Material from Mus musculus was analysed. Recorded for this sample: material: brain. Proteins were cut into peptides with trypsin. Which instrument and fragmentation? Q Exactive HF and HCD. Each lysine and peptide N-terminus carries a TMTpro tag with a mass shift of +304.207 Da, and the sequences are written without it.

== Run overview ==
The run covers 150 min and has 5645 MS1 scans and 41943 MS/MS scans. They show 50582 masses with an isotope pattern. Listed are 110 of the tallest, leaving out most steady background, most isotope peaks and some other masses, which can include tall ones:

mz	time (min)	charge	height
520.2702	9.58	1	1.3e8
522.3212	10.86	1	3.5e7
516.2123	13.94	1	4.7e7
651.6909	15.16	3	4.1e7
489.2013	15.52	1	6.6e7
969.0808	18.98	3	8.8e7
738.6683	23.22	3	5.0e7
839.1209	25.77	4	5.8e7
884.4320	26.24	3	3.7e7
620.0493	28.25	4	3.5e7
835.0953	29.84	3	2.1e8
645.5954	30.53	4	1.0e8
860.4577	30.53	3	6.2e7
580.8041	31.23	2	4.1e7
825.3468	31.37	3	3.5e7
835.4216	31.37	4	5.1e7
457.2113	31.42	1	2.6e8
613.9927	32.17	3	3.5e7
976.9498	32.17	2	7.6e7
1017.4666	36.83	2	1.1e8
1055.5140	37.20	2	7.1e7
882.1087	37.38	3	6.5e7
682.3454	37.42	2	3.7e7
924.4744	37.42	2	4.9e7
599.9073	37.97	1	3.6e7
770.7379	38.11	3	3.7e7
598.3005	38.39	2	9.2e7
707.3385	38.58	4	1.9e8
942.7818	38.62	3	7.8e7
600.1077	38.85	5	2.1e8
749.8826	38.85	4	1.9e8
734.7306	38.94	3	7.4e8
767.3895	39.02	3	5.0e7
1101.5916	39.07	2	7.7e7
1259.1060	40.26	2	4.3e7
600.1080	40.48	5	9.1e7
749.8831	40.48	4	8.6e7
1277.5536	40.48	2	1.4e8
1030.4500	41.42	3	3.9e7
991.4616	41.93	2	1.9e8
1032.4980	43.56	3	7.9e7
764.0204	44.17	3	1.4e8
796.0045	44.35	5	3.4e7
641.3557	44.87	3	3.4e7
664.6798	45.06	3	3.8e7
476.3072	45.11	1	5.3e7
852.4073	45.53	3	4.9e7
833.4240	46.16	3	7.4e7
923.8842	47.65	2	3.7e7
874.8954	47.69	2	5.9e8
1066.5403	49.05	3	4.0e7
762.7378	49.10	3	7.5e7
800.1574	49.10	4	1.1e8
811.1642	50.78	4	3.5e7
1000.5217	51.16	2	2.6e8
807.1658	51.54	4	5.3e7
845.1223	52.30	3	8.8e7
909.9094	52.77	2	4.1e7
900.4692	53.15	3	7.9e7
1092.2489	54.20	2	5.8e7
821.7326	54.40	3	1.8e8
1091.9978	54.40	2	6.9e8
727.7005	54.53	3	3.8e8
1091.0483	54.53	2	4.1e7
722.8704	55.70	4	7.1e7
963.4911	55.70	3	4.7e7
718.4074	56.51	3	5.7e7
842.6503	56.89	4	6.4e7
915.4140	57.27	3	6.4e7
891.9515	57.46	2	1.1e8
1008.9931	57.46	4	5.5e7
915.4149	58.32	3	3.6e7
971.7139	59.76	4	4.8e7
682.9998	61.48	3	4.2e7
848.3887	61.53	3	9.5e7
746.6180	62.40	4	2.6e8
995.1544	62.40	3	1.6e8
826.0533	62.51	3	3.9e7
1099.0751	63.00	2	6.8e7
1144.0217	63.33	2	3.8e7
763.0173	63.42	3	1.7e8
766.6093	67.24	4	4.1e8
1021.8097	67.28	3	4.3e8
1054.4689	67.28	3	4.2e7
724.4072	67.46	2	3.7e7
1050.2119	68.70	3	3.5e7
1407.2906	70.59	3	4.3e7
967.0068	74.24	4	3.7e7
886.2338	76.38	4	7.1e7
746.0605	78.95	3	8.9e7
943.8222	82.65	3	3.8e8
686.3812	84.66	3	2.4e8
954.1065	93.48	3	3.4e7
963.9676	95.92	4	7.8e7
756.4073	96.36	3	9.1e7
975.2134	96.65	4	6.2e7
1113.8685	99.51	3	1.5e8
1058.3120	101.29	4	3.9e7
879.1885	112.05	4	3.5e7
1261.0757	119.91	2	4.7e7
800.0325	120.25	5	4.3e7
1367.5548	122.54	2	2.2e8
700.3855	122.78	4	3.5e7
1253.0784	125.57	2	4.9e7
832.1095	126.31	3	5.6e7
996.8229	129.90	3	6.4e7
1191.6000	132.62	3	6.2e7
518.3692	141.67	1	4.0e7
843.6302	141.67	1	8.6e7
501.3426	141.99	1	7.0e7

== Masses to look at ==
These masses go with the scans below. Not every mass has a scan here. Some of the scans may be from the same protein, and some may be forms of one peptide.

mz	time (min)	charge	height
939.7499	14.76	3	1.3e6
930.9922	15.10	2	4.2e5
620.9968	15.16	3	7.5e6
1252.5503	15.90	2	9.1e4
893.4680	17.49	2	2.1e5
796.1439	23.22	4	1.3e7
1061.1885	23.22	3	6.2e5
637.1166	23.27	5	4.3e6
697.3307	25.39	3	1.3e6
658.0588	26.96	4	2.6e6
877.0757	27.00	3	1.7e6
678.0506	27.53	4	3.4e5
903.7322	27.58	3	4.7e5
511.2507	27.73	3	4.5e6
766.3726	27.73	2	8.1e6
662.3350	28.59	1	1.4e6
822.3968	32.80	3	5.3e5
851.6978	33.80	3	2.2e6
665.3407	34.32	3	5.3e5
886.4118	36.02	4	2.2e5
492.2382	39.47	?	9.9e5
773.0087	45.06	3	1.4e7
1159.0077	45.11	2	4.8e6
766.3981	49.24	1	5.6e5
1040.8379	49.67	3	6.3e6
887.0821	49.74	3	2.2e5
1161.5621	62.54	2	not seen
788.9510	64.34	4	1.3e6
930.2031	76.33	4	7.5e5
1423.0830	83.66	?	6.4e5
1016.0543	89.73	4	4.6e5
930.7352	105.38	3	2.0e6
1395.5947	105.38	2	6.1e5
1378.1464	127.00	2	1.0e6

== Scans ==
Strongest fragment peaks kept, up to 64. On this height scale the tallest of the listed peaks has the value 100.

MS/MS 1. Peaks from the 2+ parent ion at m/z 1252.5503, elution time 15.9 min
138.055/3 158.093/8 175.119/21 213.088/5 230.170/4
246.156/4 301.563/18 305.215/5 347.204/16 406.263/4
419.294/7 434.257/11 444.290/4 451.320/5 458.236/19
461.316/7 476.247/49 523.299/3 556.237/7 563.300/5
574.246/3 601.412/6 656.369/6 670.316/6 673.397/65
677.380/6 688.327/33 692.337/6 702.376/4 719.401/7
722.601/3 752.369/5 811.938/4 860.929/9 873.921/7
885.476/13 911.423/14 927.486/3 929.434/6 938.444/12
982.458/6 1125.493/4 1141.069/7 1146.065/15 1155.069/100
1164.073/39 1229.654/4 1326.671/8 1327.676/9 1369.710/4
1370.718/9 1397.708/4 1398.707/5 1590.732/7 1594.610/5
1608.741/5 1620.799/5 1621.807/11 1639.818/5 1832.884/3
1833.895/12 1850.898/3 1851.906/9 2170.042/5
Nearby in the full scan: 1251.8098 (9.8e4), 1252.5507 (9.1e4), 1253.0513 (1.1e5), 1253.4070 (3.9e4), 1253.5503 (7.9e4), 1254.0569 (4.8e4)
Peptide call: EERPGAAGGGAS[+79.9663]APGS[+79.9663]PDETAR
Estimated confidence: 90%
Ion assignments: y1-NH3 (158.09) | y1 (175.12) | y2 (246.16) | tag ion (305.22) | y3 (347.20) | a1 (406.26) | b1 (434.26) | y4-H2O (458.24) | y4 (476.25) | b2 (563.30) | y5-NH3 (574.25) | y6-H2O (670.32) | y6 (688.33) | b3-NH3 (702.38) | b3 (719.40) | y9-H3PO4 (911.42) | b6-NH3 (927.49) | y10-H3PO4 (982.46) | b12-H3PO4 (1326.67) | b12-H3PO4+i (1327.68) | b13-H3PO4 (1397.71) | b13-H3PO4+i (1398.71)

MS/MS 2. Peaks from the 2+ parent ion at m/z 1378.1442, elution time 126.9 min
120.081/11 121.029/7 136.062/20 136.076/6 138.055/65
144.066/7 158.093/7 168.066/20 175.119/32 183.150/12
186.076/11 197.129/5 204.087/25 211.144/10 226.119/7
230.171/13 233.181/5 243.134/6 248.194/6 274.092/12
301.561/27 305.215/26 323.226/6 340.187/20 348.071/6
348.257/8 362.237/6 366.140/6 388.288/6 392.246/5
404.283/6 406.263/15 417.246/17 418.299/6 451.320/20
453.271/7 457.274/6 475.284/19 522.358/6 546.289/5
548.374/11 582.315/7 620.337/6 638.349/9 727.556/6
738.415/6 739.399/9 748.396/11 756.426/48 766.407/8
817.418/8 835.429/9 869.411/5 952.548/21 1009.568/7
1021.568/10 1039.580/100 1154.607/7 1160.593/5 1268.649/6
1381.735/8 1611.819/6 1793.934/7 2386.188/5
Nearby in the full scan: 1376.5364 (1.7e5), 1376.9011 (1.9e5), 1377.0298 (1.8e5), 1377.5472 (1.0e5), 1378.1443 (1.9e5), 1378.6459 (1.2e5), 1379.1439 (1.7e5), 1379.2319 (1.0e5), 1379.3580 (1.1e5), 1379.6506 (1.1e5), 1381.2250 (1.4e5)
Peptide call: TS[+79.9663]YQS[+79.9663]LTELNDSPVPLELER
Estimated confidence: 90%
Other possibilities: TS[+79.9663]YQSLT[+79.9663]ELNDSPVPLELER (confidence 5%)
These differ only in where the modification sits.
Ion assignments (top candidate): Y immonium (136.08) | y1-NH3 (158.09) | y1 (175.12) | int. PL-CO (183.15) | int. PV (197.13) | int. PL (211.14) | int. EL (243.13) | tag ion (305.22) | int. PLE (340.19) | b1 (406.26) | y3 (417.25) | int. PLEL (453.27) | b2-H3PO4 (475.28) | y4 (546.29) | int. PLELE (582.32) | b3-H3PO4 (638.35) | y6-H2O (738.42) | y6-NH3 (739.40) | y6 (756.43) | b4-H3PO4 (766.41) | y8 (952.55) | y9-H2O (1021.57) | y9 (1039.58) | y10 (1154.61) | y11 (1268.65) | y12 (1381.74) | y14 (1611.82) | y16-H3PO4 (1793.93)

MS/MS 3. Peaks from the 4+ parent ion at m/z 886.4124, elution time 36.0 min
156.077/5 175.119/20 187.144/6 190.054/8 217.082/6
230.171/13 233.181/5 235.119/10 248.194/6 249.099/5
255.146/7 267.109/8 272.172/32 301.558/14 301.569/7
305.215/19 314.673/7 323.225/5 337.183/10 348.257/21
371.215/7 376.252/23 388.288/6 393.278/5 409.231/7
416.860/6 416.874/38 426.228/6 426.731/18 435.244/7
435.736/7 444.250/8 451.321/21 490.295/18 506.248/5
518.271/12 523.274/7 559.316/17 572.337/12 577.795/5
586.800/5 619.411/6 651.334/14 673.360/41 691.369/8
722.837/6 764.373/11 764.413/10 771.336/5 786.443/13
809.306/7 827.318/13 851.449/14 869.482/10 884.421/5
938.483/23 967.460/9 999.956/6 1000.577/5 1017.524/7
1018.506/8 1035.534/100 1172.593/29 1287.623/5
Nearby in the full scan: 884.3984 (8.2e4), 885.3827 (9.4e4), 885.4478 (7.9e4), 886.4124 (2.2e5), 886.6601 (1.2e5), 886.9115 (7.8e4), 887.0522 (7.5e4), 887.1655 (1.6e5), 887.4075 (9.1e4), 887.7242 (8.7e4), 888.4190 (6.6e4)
Peptide call: ANS[+79.9663]NLTLTDTEHENTETDHPSSLQNHPR
Estimated confidence: 99%
Ion assignments: y1 (175.12) | int. TD (217.08) | int. HP (235.12) | int. EH-H2O (249.10) | y2-NH3 (255.15) | int. EH (267.11) | y2 (272.17) | tag ion (305.22) | a1 (348.26) | b1 (376.25) | y3 (409.23) | y7^2 (426.23) | b2 (490.30) | y4-NH3 (506.25) | y9^2 (518.27) | y4 (523.27) | b3-H3PO4 (559.32) | y10-H2O^2 (577.80) | y10^2 (586.80) | y5 (651.33) | b4-H3PO4 (673.36) | y6 (764.41) | b4 (771.34) | b5-H3PO4 (786.44) | y7 (851.45) | b5 (884.42) | y8 (938.48) | b6-H2O (967.46) | y17^2 (999.96) | b7-H3PO4 (1000.58) | y9-H2O (1017.52) | y9-NH3 (1018.51) | y9 (1035.53) | y10 (1172.59) | y11 (1287.62)

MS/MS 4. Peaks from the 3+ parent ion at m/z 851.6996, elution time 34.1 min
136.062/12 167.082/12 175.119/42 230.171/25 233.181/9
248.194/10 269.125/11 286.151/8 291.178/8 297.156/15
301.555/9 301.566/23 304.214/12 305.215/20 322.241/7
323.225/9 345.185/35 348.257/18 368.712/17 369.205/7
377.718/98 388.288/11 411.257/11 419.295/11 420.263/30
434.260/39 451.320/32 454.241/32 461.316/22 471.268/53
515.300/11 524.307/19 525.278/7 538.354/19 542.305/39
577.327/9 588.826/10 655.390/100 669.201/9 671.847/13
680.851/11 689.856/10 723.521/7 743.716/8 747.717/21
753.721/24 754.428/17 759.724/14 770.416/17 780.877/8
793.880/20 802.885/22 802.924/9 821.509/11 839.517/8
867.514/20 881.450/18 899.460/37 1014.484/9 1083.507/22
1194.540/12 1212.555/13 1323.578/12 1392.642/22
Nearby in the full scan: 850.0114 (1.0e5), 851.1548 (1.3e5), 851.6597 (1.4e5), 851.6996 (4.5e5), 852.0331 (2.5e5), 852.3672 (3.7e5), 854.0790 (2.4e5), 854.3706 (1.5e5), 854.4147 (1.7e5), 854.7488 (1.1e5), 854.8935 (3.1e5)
Peptide call: RHSS[+79.9663]LPT[+79.9663]ES[+79.9663]DEDIAPAQR
Estimated confidence: 90%
Other possibilities: RHS[+79.9663]SLPT[+79.9663]ES[+79.9663]DEDIAPAQR (confidence 5%)
These differ only in where the modification sits.
Ion assignments (top candidate): y1 (175.12) | y2-NH3 (286.15) | b2-NH3^2 (291.18) | int. PAQ (297.16) | tag ion (305.22) | b4-H3PO4^2 (377.72) | b5-H3PO4^2 (434.26) | y4-NH3 (454.24) | b1 (461.32) | y4 (471.27) | y5-NH3 (525.28) | y5 (542.31) | y6 (655.39) | b4-H3PO4 (754.43) | y7 (770.42) | b5-H3PO4 (867.51) | y8-H2O (881.45) | y8 (899.46) | y9 (1014.48) | y10-H3PO4 (1083.51) | y11-H3PO4 (1212.56)

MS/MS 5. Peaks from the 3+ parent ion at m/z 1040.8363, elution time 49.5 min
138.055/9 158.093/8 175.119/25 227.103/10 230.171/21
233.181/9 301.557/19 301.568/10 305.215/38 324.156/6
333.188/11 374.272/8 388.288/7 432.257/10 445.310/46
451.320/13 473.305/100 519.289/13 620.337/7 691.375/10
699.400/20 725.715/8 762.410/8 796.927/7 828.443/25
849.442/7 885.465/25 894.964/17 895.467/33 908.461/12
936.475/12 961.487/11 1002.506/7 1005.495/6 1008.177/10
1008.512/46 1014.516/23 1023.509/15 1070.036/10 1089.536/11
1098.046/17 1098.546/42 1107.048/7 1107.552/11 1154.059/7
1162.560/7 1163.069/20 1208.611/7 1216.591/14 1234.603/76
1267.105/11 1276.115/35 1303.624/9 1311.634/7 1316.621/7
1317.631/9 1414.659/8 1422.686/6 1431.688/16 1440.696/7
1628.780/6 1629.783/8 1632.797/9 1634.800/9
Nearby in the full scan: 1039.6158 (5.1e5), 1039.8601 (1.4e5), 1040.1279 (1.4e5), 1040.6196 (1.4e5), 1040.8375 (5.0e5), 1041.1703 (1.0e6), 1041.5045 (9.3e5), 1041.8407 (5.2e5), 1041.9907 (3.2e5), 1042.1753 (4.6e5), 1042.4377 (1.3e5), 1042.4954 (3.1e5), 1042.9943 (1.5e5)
Peptide call: PAPEEGPPELNRQS[+79.9663]PNSSSAATSVASR
Estimated confidence: 99%
Ion assignments: y1-NH3 (158.09) | y1 (175.12) | int. PE (227.10) | tag ion (305.22) | int. PPE (324.16) | y3 (333.19) | a1 (374.27) | y4 (432.26) | a2 (445.31) | b2 (473.31) | y5 (519.29) | y6 (620.34) | y7 (691.38) | b4 (699.40) | y8 (762.41) | b5 (828.44) | y9 (849.44) | b6 (885.47) | b14-H3PO4^2 (894.96) | b14-H3PO4^2+i (895.47) | y10 (936.48) | y11-H2O (1005.50) | parent-H3PO4^3 (1008.18) | y11 (1023.51) | y22-H3PO4^2 (1098.05) | y22-H3PO4^2+i (1098.55) | y23-H3PO4^2 (1162.56) | y23-H3PO4^2+i (1163.07) | b9 (1208.61) | y13-H2O (1216.59) | y13 (1234.60) | y14-H3PO4 (1303.62) | y15-H3PO4 (1431.69)

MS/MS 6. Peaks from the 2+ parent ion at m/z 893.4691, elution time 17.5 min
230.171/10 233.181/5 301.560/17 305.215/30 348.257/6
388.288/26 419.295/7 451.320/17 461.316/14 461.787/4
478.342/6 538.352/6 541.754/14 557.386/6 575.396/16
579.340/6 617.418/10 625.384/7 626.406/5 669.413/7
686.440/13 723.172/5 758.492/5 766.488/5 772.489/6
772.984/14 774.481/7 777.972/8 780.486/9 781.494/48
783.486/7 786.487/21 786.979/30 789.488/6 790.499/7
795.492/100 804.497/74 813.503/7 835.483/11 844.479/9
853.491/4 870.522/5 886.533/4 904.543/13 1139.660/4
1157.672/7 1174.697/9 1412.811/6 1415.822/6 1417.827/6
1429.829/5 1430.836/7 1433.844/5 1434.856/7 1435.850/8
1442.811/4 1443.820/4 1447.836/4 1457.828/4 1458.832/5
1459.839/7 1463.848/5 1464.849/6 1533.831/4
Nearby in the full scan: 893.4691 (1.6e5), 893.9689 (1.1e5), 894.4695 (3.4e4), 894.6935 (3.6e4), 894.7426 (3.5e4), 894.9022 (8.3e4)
Peptide call: RRS[+79.9663]PS[+79.9663]LSSK
Estimated confidence: 60%
Other possibilities: RRS[+79.9663]PSLS[+79.9663]SK (confidence 30%)
These differ only in where the modification sits.
Ion assignments (top candidate): tag ion (305.22) | y1 (451.32) | b1 (461.32) | y2 (538.35) | b2 (617.42) | y3 (625.38) | b3-H3PO4 (686.44) | b4-H3PO4 (783.49) | parent-H3PO4^2 (844.48) | y6-H3PO4 (904.54)

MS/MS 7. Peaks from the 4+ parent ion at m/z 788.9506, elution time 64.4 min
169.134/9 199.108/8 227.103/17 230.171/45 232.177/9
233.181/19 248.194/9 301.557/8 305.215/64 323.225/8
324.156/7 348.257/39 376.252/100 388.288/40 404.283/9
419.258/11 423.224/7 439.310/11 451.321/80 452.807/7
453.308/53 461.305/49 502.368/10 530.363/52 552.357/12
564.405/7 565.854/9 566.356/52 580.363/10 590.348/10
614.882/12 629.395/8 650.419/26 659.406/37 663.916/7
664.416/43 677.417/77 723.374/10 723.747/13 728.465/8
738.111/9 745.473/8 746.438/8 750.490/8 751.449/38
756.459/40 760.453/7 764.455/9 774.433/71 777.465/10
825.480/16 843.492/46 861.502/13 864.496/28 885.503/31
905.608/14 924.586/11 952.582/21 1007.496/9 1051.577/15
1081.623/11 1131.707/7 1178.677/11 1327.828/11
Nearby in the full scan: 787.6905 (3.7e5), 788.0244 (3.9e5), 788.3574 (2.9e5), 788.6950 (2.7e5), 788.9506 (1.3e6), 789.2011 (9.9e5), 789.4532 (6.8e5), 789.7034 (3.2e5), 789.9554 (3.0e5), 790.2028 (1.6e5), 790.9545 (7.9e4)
Peptide call: APKPEPVPEPKEPS[+79.9663]PEK
Estimated confidence: 99%
Ion assignments: int. PE-CO (199.11) | int. PE (227.10) | tag ion (305.22) | int. PEP (324.16) | a1 (348.26) | b1 (376.25) | int. PEPV (423.22) | y1 (451.32) | b3^2 (453.31) | int. PK-CO (502.37) | int. PK (530.36) | b5^2 (566.36) | y2 (580.36) | b6^2 (614.88) | y3-H2O (659.41) | b7^2 (664.42) | y3 (677.42) | b12^3 (738.11) | y4-H3PO4 (746.44) | y8-H3PO4^2 (751.45) | int. PKPE (756.46) | parent-H3PO4^4 (764.46) | b9^2 (777.47) | y5-H3PO4 (843.49) | y10-H3PO4^2 (864.50) | int. PEPKE (885.50) | b3 (905.61) | int. PKPEPV (952.58) | b5 (1131.71) | b7 (1327.83)

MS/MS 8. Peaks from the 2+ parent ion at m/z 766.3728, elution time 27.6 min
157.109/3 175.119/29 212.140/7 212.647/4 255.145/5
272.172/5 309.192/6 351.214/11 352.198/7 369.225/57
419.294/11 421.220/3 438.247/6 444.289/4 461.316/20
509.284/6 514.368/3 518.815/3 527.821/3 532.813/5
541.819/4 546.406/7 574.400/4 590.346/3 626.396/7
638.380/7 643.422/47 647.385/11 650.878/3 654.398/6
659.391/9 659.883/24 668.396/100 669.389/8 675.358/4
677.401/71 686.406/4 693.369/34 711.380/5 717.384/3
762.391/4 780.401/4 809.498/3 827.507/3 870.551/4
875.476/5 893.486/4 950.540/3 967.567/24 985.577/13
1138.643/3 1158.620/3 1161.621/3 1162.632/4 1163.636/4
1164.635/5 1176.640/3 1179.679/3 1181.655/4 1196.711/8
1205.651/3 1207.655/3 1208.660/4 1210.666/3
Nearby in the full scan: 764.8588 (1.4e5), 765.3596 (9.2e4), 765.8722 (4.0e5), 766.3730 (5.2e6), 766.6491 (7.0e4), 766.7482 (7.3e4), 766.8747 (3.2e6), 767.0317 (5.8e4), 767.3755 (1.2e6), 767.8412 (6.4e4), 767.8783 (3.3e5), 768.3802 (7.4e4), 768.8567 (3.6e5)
Peptide call: RLS[+79.9663]PSAS[+79.9663]PPR
Estimated confidence: 98%
Ion assignments: y1-H2O (157.11) | y1 (175.12) | y2-NH3 (255.15) | y2 (272.17) | y3-H2O (351.21) | y3-NH3 (352.20) | y3 (369.23) | y4-H3PO4 (438.25) | b1 (461.32) | y5-H3PO4 (509.28) | a2 (546.41) | b2 (574.40) | b3-H3PO4 (643.42) | y7-H3PO4 (693.37) | parent-H3PO4^2 (717.38) | b5-H3PO4 (827.51)

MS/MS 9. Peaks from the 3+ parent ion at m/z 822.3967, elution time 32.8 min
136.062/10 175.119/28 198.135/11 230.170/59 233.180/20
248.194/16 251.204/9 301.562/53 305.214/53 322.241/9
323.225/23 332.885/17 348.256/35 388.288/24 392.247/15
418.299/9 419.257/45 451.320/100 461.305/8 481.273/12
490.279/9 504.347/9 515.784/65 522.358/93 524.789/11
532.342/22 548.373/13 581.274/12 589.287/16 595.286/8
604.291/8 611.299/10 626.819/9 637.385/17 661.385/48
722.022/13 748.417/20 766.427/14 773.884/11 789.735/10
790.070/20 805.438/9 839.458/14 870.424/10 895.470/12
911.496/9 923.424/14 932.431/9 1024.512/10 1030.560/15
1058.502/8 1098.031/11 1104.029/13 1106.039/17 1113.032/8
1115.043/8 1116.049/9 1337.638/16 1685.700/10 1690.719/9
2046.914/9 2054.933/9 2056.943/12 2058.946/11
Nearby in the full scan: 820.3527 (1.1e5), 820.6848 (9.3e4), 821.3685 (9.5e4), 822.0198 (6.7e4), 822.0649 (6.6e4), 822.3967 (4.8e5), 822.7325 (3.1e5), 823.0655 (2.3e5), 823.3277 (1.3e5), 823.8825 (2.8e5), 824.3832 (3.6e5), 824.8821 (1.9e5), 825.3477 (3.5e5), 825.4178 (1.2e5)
Peptide call: NLESGRS[+79.9663]PSEEEEDAK
Estimated confidence: 99%
Ion assignments: tag ion (305.21) | b1 (419.26) | y1 (451.32) | b6^2 (481.27) | a2 (504.35) | b7-H3PO4^2 (515.78) | y2 (522.36) | b2 (532.34) | b8-H2O^2 (604.29) | y3 (637.39) | b3 (661.39) | b4 (748.42) | y4 (766.43) | parent-H3PO4^3 (789.74) | parent-H3PO4^3+i (790.07) | b5 (805.44) | y5 (895.47) | b14-H3PO4^2 (923.42) | y6 (1024.51) | b7-H3PO4 (1030.56) | y9 (1337.64) | y15 (2046.91)

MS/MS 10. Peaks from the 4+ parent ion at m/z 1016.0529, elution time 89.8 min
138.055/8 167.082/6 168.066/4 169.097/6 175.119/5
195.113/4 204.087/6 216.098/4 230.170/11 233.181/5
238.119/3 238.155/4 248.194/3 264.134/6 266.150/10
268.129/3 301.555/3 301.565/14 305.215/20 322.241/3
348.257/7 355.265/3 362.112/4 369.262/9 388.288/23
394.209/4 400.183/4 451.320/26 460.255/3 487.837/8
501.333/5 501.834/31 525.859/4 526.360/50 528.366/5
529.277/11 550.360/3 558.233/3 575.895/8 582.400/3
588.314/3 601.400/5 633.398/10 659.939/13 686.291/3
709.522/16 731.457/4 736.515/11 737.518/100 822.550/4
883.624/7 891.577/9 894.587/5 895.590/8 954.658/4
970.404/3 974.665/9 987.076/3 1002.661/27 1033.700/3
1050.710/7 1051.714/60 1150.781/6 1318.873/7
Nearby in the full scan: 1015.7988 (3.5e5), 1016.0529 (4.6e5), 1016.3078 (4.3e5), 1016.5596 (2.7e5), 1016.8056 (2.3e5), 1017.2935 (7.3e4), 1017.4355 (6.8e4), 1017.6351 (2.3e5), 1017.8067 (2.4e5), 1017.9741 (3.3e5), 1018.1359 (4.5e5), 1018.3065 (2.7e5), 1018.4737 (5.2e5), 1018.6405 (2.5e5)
Peptide call: KPPAPPS[+79.9663]PVQSQSPSTNWS[+79.9663]PAVPAKK picked at isotope +1
Estimated confidence: 50%
Other possibilities: KPPAPPS[+79.9663]PVQSQSPS[+79.9663]TNWSPAVPAKK picked at isotope +1 (confidence 15%); KPPAPPS[+79.9663]PVQSQSPST[+79.9663]NWSPAVPAKK picked at isotope +1 (confidence 10%); KPPAPPS[+79.9663]PVQSQS[+79.9663]PSTNWSPAVPAKK picked at isotope +1 (confidence 10%)
These differ only in where the modification sits.
Ion assignments (top candidate): int. PA (169.10) | int. PP (195.11) | int. QS (216.10) | int. PPA (266.15) | tag ion (305.22) | int. PPS[+79.9663] (362.11) | b1^2 (369.26) | int. SQSP (400.18) | y1 (451.32) | int. PPAPP (460.26) | b4^2 (501.83) | y4^2 (526.36) | b5^2 (550.36) | int. PPS[+79.9663]PV (558.23) | y5^2 (575.90) | int. PAK (601.40) | b7-H3PO4^2 (633.40) | y7^2 (659.94) | int. PPS[+79.9663]PVQ (686.29) | a1 (709.52) | b9-H3PO4^2 (731.46) | b1 (737.52) | y2 (883.62) | y3 (954.66) | a4 (974.67) | y13-H3PO4^2 (987.08) | b4 (1002.66) | y4-H2O (1033.70) | y4 (1051.71) | y5 (1150.78) | y7 (1318.87)

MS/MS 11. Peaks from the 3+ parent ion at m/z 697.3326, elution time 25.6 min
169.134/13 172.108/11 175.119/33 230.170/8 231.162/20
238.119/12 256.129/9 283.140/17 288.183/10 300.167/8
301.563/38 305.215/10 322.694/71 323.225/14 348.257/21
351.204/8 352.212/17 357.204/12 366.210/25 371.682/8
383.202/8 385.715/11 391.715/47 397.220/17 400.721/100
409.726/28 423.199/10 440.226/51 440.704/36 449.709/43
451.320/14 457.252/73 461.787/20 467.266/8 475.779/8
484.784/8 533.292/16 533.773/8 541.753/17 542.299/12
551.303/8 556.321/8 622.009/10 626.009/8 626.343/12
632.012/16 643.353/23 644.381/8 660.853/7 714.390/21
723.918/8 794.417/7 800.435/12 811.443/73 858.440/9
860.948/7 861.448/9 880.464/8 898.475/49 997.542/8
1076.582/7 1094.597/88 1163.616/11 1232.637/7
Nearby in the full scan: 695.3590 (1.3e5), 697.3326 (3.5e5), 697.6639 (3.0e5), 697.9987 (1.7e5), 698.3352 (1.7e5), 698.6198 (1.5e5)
Peptide call: RNS[+79.9663]SS[+79.9663]PVSPASVPGQR
Estimated confidence: 98%
Ion assignments: y1 (175.12) | b1^2 (231.16) | int. SPA-H2O (238.12) | int. SPA (256.13) | int. PGQ (283.14) | b2^2 (288.18) | tag ion (305.22) | b3-H3PO4^2 (322.69) | b4-H3PO4^2 (366.21) | b3^2 (371.68) | y8-H2O^2 (397.22) | y4-NH3 (440.23) | b5-H3PO4^2 (449.71) | y4 (457.25) | y5 (556.32) | y6 (643.35) | b3-H3PO4 (644.38) | y7 (714.39) | y8-NH3 (794.42) | y8 (811.44) | y9-H2O (880.46) | y9 (898.48) | y10 (997.54) | y11-H2O (1076.58) | y11 (1094.60) | y12-H3PO4 (1163.62)

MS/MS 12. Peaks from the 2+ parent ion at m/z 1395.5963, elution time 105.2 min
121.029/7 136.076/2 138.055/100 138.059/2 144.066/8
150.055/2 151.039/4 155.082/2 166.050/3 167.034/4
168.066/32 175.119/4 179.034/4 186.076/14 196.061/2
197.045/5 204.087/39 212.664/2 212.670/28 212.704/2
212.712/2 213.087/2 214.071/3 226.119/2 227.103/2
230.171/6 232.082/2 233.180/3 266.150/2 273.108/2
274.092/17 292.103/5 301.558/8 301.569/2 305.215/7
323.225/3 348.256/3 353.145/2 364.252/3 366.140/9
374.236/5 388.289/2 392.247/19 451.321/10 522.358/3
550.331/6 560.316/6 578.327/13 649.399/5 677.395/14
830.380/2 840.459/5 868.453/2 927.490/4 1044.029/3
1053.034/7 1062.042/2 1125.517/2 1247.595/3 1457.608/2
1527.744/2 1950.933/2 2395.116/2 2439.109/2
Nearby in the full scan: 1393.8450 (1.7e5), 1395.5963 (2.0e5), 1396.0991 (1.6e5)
Peptide call: SWVYSPLHYS[+79.9663]ARPASDGES[+79.9663]DT picked at isotope +1
Estimated confidence: 20%
Other possibilities: SWVYSPLHYS[+79.9663]ARPAS[+79.9663]DGESDT picked at isotope +1 (confidence 15%); SWVYSPLHYSARPAS[+79.9663]DGES[+79.9663]DT picked at isotope +1 (confidence 10%); SWVYSPLHY[+79.9663]SARPAS[+79.9663]DGESDT picked at isotope +1 (confidence 10%)
These differ only in where the modification sits.
Ion assignments (top candidate): Y immonium (136.08) | tag ion (305.22) | a1 (364.25) | b1 (392.25) | a2 (550.33) | b2-H2O (560.32) | b2 (578.33) | a3 (649.40) | b3 (677.40) | b4 (840.46) | b5 (927.49)

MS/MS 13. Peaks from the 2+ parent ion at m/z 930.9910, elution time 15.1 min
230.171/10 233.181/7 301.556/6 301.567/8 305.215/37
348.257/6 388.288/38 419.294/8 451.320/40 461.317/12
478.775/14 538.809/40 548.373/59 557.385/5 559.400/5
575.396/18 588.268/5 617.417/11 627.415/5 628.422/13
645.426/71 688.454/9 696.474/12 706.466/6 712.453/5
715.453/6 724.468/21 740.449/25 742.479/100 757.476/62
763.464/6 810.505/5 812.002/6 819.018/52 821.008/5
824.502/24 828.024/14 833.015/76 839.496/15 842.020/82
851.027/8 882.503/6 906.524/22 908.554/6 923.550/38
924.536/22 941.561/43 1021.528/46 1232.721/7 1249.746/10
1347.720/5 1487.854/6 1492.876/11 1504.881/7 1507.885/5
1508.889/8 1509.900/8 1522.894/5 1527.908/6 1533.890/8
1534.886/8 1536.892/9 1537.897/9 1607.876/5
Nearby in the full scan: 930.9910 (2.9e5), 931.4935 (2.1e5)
Peptide call: RRAS[+79.9663]PS[+79.9663]PPPK
Estimated confidence: 99%
Ion assignments: tag ion (305.22) | y1 (451.32) | b1 (461.32) | y2 (548.37) | b2 (617.42) | y3-H2O (627.42) | y3 (645.43) | b3 (688.45) | y4-H2O (724.47) | y4 (742.48) | b4-H3PO4 (757.48) | y6-H3PO4 (908.55) | b6-H3PO4 (1021.53)

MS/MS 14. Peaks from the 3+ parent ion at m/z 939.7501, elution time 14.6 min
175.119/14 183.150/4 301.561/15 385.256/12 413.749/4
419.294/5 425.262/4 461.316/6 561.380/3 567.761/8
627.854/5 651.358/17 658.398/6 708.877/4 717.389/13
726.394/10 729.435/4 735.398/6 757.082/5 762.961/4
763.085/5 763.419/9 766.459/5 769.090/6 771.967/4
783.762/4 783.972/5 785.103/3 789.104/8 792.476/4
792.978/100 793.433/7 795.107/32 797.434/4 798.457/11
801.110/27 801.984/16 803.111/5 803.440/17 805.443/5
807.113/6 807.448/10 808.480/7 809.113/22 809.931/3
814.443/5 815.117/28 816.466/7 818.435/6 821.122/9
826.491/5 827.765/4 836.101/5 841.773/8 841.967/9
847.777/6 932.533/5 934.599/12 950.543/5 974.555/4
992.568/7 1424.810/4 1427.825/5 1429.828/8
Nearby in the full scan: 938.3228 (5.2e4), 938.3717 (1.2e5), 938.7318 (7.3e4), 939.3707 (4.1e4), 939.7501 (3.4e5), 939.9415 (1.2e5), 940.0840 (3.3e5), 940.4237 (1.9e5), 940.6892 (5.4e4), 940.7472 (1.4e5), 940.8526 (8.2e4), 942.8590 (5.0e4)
Peptide call: RGAS[+79.9663]AS[+79.9663]PQGRQS[+79.9663]PS[+79.9663]PSTRPIR
Estimated confidence: 20%
Other possibilities: RGASAS[+79.9663]PQGRQS[+79.9663]PS[+79.9663]PS[+79.9663]TRPIR (confidence 10%); RGAS[+79.9663]ASPQGRQS[+79.9663]PS[+79.9663]PS[+79.9663]TRPIR (confidence 10%); RGASAS[+79.9663]PQGRQS[+79.9663]PS[+79.9663]PST[+79.9663]RPIR (confidence 5%)
These differ only in where the modification sits.
Ion assignments (top candidate): y1 (175.12) | y3 (385.26) | y7^2 (413.75) | b1 (461.32) | a3 (561.38) | b4-H3PO4 (658.40) | y6 (729.44) | y7-H2O (808.48) | y7 (826.49) | y9-H3PO4 (992.57)

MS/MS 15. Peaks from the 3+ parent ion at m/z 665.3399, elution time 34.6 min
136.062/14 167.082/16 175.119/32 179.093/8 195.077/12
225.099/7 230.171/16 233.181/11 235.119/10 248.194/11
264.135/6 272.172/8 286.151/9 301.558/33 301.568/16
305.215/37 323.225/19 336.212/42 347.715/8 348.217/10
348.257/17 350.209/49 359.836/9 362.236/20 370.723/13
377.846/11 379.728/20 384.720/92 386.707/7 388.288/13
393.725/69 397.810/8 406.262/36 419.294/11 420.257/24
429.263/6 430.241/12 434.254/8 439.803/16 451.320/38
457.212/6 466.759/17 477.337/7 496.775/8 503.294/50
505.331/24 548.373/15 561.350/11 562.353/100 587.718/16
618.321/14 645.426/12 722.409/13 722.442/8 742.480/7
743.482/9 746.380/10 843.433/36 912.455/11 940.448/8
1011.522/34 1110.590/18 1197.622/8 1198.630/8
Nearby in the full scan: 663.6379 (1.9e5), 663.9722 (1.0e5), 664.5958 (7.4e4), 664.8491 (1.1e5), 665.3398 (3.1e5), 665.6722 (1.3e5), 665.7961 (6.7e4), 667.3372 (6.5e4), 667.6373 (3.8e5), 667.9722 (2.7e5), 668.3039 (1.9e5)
Peptide call: TVGHSVVS[+79.9663]PQDTVQR
Estimated confidence: 98%
Ion assignments: y1 (175.12) | int. HS (225.10) | y2-NH3 (286.15) | tag ion (305.22) | b4^2 (350.21) | b5-H2O^2 (384.72) | b5^2 (393.73) | b1 (406.26) | b6-H2O^2 (434.25) | a2 (477.34) | y4 (503.29) | b2 (505.33) | b3 (562.35) | y5 (618.32) | y6 (746.38) | y7 (843.43) | y8-H3PO4 (912.46) | y9-H3PO4 (1011.52) | y10-H3PO4 (1110.59) | y11-H3PO4 (1197.62) | y11-H3PO4+i (1198.63)

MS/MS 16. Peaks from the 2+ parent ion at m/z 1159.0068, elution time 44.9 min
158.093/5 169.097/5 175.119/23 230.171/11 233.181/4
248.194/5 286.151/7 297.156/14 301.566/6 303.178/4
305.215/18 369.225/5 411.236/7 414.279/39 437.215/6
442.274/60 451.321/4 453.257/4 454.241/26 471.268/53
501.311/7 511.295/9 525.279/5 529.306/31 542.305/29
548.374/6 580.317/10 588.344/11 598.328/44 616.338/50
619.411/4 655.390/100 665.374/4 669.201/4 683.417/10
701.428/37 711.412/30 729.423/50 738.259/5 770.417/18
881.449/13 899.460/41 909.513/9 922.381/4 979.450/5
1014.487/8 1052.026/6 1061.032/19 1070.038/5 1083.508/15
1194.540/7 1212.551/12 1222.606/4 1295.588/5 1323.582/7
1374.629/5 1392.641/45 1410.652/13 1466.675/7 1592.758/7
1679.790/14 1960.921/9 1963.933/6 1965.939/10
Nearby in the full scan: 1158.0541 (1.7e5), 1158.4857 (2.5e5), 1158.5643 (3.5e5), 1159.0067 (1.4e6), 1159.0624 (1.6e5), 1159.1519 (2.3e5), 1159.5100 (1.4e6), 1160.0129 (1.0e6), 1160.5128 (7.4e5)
Relative to scan 4, this peptide measures about 236.08 Da lighter. Recurring here: scan 4's y1, y4, y5, y6, y7, y8 and y9.
Peptide call: HSSLPT[+79.9663]ES[+79.9663]DEDIAPAQR
Estimated confidence: 90%
Other possibilities: HSS[+79.9663]LPTES[+79.9663]DEDIAPAQR (confidence 5%)
These differ only in where the modification sits.
Ion assignments (top candidate): y1-NH3 (158.09) | int. AP (169.10) | y1 (175.12) | y2-NH3 (286.15) | int. PAQ (297.16) | y2 (303.18) | tag ion (305.22) | a1 (414.28) | b1 (442.27) | y4-H2O (453.26) | y4-NH3 (454.24) | y4 (471.27) | a2 (501.31) | b2-H2O (511.30) | y5-NH3 (525.28) | b2 (529.31) | y5 (542.31) | a3 (588.34) | b3-H2O (598.33) | b3 (616.34) | y6 (655.39) | a4 (701.43) | b4-H2O (711.41) | b4 (729.42) | y7 (770.42) | y8-H2O (881.45) | y8 (899.46) | b6-H3PO4 (909.51) | y9 (1014.49) | y10-H3PO4 (1083.51) | y11-H3PO4 (1212.55)

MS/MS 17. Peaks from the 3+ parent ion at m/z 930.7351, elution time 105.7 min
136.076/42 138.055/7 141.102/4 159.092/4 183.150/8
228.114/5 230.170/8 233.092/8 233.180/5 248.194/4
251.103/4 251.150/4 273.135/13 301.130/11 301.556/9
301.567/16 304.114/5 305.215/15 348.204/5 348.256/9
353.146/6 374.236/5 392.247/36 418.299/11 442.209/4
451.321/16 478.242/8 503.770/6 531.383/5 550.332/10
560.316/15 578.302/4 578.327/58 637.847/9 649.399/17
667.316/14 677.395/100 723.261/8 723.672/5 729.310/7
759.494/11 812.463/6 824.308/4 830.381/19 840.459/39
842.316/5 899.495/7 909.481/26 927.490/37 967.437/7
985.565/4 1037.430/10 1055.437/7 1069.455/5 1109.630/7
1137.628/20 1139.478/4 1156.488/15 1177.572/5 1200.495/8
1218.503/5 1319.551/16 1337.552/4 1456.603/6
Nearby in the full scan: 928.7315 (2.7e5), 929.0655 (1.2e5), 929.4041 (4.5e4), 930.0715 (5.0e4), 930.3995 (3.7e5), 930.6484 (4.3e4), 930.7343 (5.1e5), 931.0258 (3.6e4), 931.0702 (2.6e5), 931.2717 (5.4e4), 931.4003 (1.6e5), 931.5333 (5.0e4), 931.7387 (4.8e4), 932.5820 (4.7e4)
Peptide call: SWVYSPLHY[+79.9663]SARPASDGES[+79.9663]DT picked at isotope +1
Estimated confidence: 25%
Other possibilities: SWVYSPLHY[+79.9663]SARPAS[+79.9663]DGESDT picked at isotope +1 (confidence 20%); SWVYSPLHY[+79.9663]S[+79.9663]ARPASDGESDT picked at isotope +1 (confidence 15%); SWVYSPLHYS[+79.9663]ARPASDGES[+79.9663]DT picked at isotope +1 (confidence 15%)
These differ only in where the modification sits.
Ion assignments (top candidate): Y immonium (136.08) | W immonium (159.09) | int. YS-H2O (233.09) | int. YS (251.10) | int. LH (251.15) | y3-H3PO4 (304.11) | tag ion (305.22) | int. PLH (348.20) | b1 (392.25) | a2 (550.33) | b2-H2O (560.32) | b2 (578.33) | b8^2 (637.85) | a3 (649.40) | b3 (677.40) | a4 (812.46) | b4 (840.46) | a5 (899.50) | b5-H2O (909.48) | b5 (927.49) | a7 (1109.63) | b7 (1137.63)

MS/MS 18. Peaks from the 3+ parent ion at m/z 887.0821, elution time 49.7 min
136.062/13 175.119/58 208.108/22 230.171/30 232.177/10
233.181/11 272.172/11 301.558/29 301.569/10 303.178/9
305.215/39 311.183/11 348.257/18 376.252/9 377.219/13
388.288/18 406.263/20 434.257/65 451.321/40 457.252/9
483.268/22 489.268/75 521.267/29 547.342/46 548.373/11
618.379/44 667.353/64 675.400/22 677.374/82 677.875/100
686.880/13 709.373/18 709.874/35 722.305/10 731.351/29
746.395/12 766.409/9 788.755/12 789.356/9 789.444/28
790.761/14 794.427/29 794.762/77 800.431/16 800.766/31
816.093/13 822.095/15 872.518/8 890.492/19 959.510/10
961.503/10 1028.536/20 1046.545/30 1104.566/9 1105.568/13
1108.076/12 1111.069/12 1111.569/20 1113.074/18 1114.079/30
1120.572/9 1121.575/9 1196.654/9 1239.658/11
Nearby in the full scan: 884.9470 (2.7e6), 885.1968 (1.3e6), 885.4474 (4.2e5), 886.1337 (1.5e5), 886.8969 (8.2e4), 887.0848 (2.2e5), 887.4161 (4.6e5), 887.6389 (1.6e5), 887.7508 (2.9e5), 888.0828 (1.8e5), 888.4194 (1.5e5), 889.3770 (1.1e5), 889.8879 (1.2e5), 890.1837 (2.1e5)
Peptide call: ELAGNTSS[+79.9663]PPLS[+79.9663]PGRPSPM[+15.9949]QR
Estimated confidence: 80%
Other possibilities: ELAGNTS[+79.9663]SPPLS[+79.9663]PGRPSPM[+15.9949]QR (confidence 15%)
These differ only in where the modification sits.
Ion assignments (top candidate): y1 (175.12) | y2 (303.18) | tag ion (305.22) | int. PGR (311.18) | a1 (406.26) | b1 (434.26) | y4-CH4SO (483.27) | y9-CH4SO^2 (489.27) | y9^2 (521.27) | b2 (547.34) | b3 (618.38) | y6-CH4SO (667.35) | b4 (675.40) | y13-H3PO4^2 (709.37) | y6 (731.35) | b5 (789.44) | b6 (890.49) | b7-H2O (959.51) | b8-H3PO4 (1046.55)

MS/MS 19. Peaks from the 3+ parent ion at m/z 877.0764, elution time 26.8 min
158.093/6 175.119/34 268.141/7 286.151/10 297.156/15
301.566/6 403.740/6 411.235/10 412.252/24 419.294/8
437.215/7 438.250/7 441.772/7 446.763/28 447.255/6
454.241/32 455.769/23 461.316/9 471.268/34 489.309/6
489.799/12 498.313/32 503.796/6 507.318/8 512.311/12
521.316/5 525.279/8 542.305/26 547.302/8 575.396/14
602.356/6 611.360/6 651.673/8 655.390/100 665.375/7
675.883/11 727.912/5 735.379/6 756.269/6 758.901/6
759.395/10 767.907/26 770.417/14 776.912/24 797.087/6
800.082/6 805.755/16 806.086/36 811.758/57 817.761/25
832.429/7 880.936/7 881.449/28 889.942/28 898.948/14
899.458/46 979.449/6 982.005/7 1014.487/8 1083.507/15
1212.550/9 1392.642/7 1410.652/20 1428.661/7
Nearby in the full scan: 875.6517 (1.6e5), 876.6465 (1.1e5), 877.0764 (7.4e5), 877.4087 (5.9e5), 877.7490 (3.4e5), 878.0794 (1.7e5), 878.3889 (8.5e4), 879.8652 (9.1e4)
Compared with scan 4, this peptide measures about 76.13 Da heavier. Shared peaks include scan 4's b1, y1, y4, y5, y6, y7, y8 and y9.
Peptide call: RRHS[+79.9663]SLPTES[+79.9663]DEDIAPAQR
Estimated confidence: 95%
Other possibilities: RRHSS[+79.9663]LPTES[+79.9663]DEDIAPAQR (confidence 5%)
These differ only in where the modification sits.
Ion assignments (top candidate): y1-NH3 (158.09) | y1 (175.12) | y2-NH3 (286.15) | int. PAQ (297.16) | b4-H3PO4^2 (412.25) | y4-NH3 (454.24) | b5-H3PO4^2 (455.77) | b1 (461.32) | y4 (471.27) | b6-H3PO4^2 (512.31) | y5-NH3 (525.28) | y5 (542.31) | b8-H3PO4^2 (611.36) | y6 (655.39) | b9-H3PO4^2 (675.88) | y7 (770.42) | y8-H2O (881.45) | y8 (899.46) | y9 (1014.49) | y10-H3PO4 (1083.51) | y11-H3PO4 (1212.55) | y13-H3PO4 (1410.65)

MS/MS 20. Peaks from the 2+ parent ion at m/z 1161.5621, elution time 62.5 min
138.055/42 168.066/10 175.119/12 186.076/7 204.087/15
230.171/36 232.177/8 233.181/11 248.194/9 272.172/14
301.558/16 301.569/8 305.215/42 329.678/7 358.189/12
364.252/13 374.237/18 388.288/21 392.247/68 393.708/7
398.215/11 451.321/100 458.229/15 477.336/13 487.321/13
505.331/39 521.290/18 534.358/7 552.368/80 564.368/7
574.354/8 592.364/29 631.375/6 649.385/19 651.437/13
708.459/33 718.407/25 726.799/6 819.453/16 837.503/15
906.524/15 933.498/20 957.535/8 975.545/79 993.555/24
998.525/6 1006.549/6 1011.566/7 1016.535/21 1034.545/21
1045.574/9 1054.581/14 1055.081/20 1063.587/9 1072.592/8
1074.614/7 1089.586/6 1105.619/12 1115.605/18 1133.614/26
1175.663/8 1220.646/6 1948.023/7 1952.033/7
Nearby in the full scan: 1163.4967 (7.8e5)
Peptide call: SLSGS[+79.9663]TNTVSS[+79.9663]EGVTK
Estimated confidence: 50%
Other possibilities: SLSGSTNT[+79.9663]VSS[+79.9663]EGVTK (confidence 25%); SLSGST[+79.9663]NTVSS[+79.9663]EGVTK (confidence 20%)
These differ only in where the modification sits.
Ion assignments (top candidate): tag ion (305.22) | a1 (364.25) | b1 (392.25) | y1 (451.32) | a2 (477.34) | b2-H2O (487.32) | b2 (505.33) | y2-H2O (534.36) | y2 (552.37) | a3 (564.37) | b3-H2O (574.35) | b3 (592.36) | b4-H2O (631.38) | b4 (649.39) | y3 (651.44) | y4 (708.46) | b5-H3PO4 (718.41) | b6-H3PO4 (819.45) | y5 (837.50) | y6-H3PO4 (906.52) | b7-H3PO4 (933.50) | y7-H3PO4 (993.56) | b8-H3PO4 (1034.55) | b9-H3PO4 (1133.61) | b10-H3PO4 (1220.65)

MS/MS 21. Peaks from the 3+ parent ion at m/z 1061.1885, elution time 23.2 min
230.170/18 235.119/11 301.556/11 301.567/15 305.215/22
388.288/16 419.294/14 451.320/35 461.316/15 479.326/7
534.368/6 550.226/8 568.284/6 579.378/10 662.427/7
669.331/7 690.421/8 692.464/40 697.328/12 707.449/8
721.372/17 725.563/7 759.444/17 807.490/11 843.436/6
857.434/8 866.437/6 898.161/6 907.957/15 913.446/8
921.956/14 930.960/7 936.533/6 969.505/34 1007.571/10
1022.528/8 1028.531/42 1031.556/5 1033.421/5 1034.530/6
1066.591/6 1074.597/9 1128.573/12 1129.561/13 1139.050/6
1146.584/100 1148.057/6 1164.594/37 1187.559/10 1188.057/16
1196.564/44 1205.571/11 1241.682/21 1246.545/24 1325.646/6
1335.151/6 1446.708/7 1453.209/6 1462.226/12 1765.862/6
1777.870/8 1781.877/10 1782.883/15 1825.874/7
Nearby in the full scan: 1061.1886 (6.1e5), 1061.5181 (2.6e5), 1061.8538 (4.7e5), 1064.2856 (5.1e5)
Peptide call: RTQSS[+79.9663]GQDGRPQEEPHAEDLQK
Estimated confidence: 85%
Other possibilities: RTQS[+79.9663]SGQDGRPQEEPHAEDLQK (confidence 10%)
These differ only in where the modification sits.
Ion assignments (top candidate): int. PH (235.12) | tag ion (305.22) | y1 (451.32) | b1 (461.32) | a2 (534.37) | int. PHAED (550.23) | y2 (579.38) | a3 (662.43) | b3 (690.42) | y3 (692.46) | b4-H2O (759.44) | y4 (807.49) | b13-H3PO4^2 (857.43) | b14-H3PO4^2 (921.96) | y5 (936.53) | y14^2 (969.51) | y6 (1007.57) | parent-H3PO4^3 (1028.53) | b7-H3PO4 (1031.56) | b18-H3PO4^2 (1139.05) | b8-H3PO4 (1146.58) | b19-H3PO4^2 (1196.56) | y8 (1241.68)

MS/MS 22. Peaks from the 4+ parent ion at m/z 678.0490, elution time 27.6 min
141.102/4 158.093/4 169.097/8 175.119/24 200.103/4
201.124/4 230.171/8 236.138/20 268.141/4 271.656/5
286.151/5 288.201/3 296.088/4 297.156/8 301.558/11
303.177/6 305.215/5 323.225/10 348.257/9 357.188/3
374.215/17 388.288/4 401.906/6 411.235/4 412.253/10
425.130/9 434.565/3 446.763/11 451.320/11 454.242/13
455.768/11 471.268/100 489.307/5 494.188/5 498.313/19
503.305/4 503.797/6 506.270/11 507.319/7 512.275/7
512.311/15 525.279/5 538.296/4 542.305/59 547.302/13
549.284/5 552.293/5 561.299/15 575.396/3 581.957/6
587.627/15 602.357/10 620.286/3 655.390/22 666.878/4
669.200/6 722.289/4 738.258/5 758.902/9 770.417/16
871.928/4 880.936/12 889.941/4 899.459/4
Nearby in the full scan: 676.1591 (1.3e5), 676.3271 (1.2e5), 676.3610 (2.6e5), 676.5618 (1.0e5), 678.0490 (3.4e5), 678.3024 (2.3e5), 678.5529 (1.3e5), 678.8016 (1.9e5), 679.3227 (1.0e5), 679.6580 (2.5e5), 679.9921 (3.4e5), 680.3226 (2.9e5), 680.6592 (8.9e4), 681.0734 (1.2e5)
Compared with scan 19, this peptide measures about 79.96 Da heavier. Recurring here: that scan's y1, y4, y5, y6, y7 and y8.
Peptide call: RRHS[+79.9663]SLPT[+79.9663]ES[+79.9663]DEDIAPAQR
Estimated confidence: 85%
Ion assignments: int. AP-CO (141.10) | y1-NH3 (158.09) | int. AP (169.10) | y1 (175.12) | int. AQ (200.10) | int. SL (201.12) | y4^2 (236.14) | y5^2 (271.66) | y2-NH3 (286.15) | int. PAQ (297.16) | y2 (303.18) | tag ion (305.22) | y3-NH3 (357.19) | y3 (374.22) | b4-H3PO4^2 (412.25) | y4-NH3 (454.24) | b5-H3PO4^2 (455.77) | y4 (471.27) | b6-H3PO4^2 (512.31) | y5-NH3 (525.28) | y5 (542.31) | b6-H2O^2 (552.29) | b6^2 (561.30) | y6 (655.39) | y7 (770.42) | y8 (899.46)

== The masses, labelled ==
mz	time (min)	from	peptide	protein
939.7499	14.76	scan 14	RGAS[+79.9663]AS[+79.9663]PQGRQS[+79.9663]PS[+79.9663]PSTRPIR (only a guess)	Srrm1, if the peptide is right
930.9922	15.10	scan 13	RRAS[+79.9663]PS[+79.9663]PPPK	Srrm1
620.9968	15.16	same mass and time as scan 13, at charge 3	RRAS[+79.9663]PS[+79.9663]PPPK	Srrm1
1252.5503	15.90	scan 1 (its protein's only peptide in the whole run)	EERPGAAGGGAS[+79.9663]APGS[+79.9663]PDETAR	Pcdh8 (rests on one peptide)
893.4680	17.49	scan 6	RRS[+79.9663]PS[+79.9663]LSSK (site uncertain)	Srrm1
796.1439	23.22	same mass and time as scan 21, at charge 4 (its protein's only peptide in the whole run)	RTQSS[+79.9663]GQDGRPQEEPHAEDLQK (site uncertain)	Pip5k1c (rests on one peptide)
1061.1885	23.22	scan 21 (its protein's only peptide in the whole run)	RTQSS[+79.9663]GQDGRPQEEPHAEDLQK (site uncertain)	Pip5k1c (rests on one peptide)
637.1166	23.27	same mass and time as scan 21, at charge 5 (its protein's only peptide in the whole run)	RTQSS[+79.9663]GQDGRPQEEPHAEDLQK (site uncertain)	Pip5k1c (rests on one peptide)
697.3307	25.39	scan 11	RNS[+79.9663]SS[+79.9663]PVSPASVPGQR	Irf2bpl
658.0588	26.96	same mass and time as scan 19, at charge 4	RRHS[+79.9663]SLPTES[+79.9663]DEDIAPAQR (site uncertain)	Ap3d1
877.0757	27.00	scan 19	RRHS[+79.9663]SLPTES[+79.9663]DEDIAPAQR (site uncertain)	Ap3d1
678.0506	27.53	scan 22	RRHS[+79.9663]SLPT[+79.9663]ES[+79.9663]DEDIAPAQR	Ap3d1
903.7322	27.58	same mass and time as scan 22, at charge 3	RRHS[+79.9663]SLPT[+79.9663]ES[+79.9663]DEDIAPAQR	Ap3d1
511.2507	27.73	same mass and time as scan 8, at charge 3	RLS[+79.9663]PSAS[+79.9663]PPR	Srrm1
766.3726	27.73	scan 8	RLS[+79.9663]PSAS[+79.9663]PPR	Srrm1
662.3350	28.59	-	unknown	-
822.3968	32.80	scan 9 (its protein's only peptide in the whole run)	NLESGRS[+79.9663]PSEEEEDAK	Arhgef28 (rests on one peptide)
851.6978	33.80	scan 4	RHSS[+79.9663]LPT[+79.9663]ES[+79.9663]DEDIAPAQR (site uncertain)	Ap3d1
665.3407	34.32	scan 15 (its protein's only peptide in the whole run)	TVGHSVVS[+79.9663]PQDTVQR	Pmm1 (rests on one peptide)
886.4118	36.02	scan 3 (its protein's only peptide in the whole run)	ANS[+79.9663]NLTLTDTEHENTETDHPSSLQNHPR	Tenm4 (rests on one peptide)
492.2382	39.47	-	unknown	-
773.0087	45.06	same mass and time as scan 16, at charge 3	HSSLPT[+79.9663]ES[+79.9663]DEDIAPAQR (site uncertain)	Ap3d1
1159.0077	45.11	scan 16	HSSLPT[+79.9663]ES[+79.9663]DEDIAPAQR (site uncertain)	Ap3d1
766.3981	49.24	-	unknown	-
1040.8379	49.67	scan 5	PAPEEGPPELNRQS[+79.9663]PNSSSAATSVASR	Irf2bpl
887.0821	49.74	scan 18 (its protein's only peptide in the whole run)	ELAGNTSS[+79.9663]PPLS[+79.9663]PGRPSPM[+15.9949]QR (site uncertain)	Bcl11a (rests on one peptide)
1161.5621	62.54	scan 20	SLSGS[+79.9663]TNTVSS[+79.9663]EGVTK (site uncertain)	Stxbp5l
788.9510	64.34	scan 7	APKPEPVPEPKEPS[+79.9663]PEK	Srrm1
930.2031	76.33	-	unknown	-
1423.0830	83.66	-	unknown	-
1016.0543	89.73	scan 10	KPPAPPS[+79.9663]PVQSQSPSTNWS[+79.9663]PAVPAKK picked at isotope +1 (site uncertain)	Srrm1
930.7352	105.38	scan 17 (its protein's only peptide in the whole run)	SWVYSPLHY[+79.9663]SARPASDGES[+79.9663]DT picked at isotope +1 (only a guess)	Pip5k1c, if the peptide is right (rests on one peptide)
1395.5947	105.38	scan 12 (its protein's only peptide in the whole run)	SWVYSPLHYS[+79.9663]ARPASDGES[+79.9663]DT picked at isotope +1 (only a guess)	Pip5k1c, if the peptide is right (rests on one peptide)
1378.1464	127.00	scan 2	TS[+79.9663]YQS[+79.9663]LTELNDSPVPLELER (site uncertain)	Stxbp5l

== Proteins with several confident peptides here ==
- Scans 2 and 20: 2 peptides of Syntaxin-binding protein 5-like (Stxbp5l, Q5DQR4). These scans cover residues 588-603 and 723-742 of its 1185 residues.
- Scans 4, 16, 19 and 22: 3 peptides of AP-3 complex subunit delta-1 (Ap3d1, O54774). These scans cover residues 751-769 of its 1199 residues.
- Scans 5 and 11: 2 peptides of Probable E3 ubiquitin-protein ligase IRF2BPL (Irf2bpl, Q8K3X4). These scans cover residues 182-208 and 634-649 of its 775 residues.
- Scans 6, 7, 8, 10 and 13: 5 peptides of Serine/arginine repetitive matrix protein 1 (Srrm1, Q52KI8). These scans cover residues 247-263, 385-394, 642-651, 670-678 and 804-829 of its 946 residues. Scan 14 may belong here too.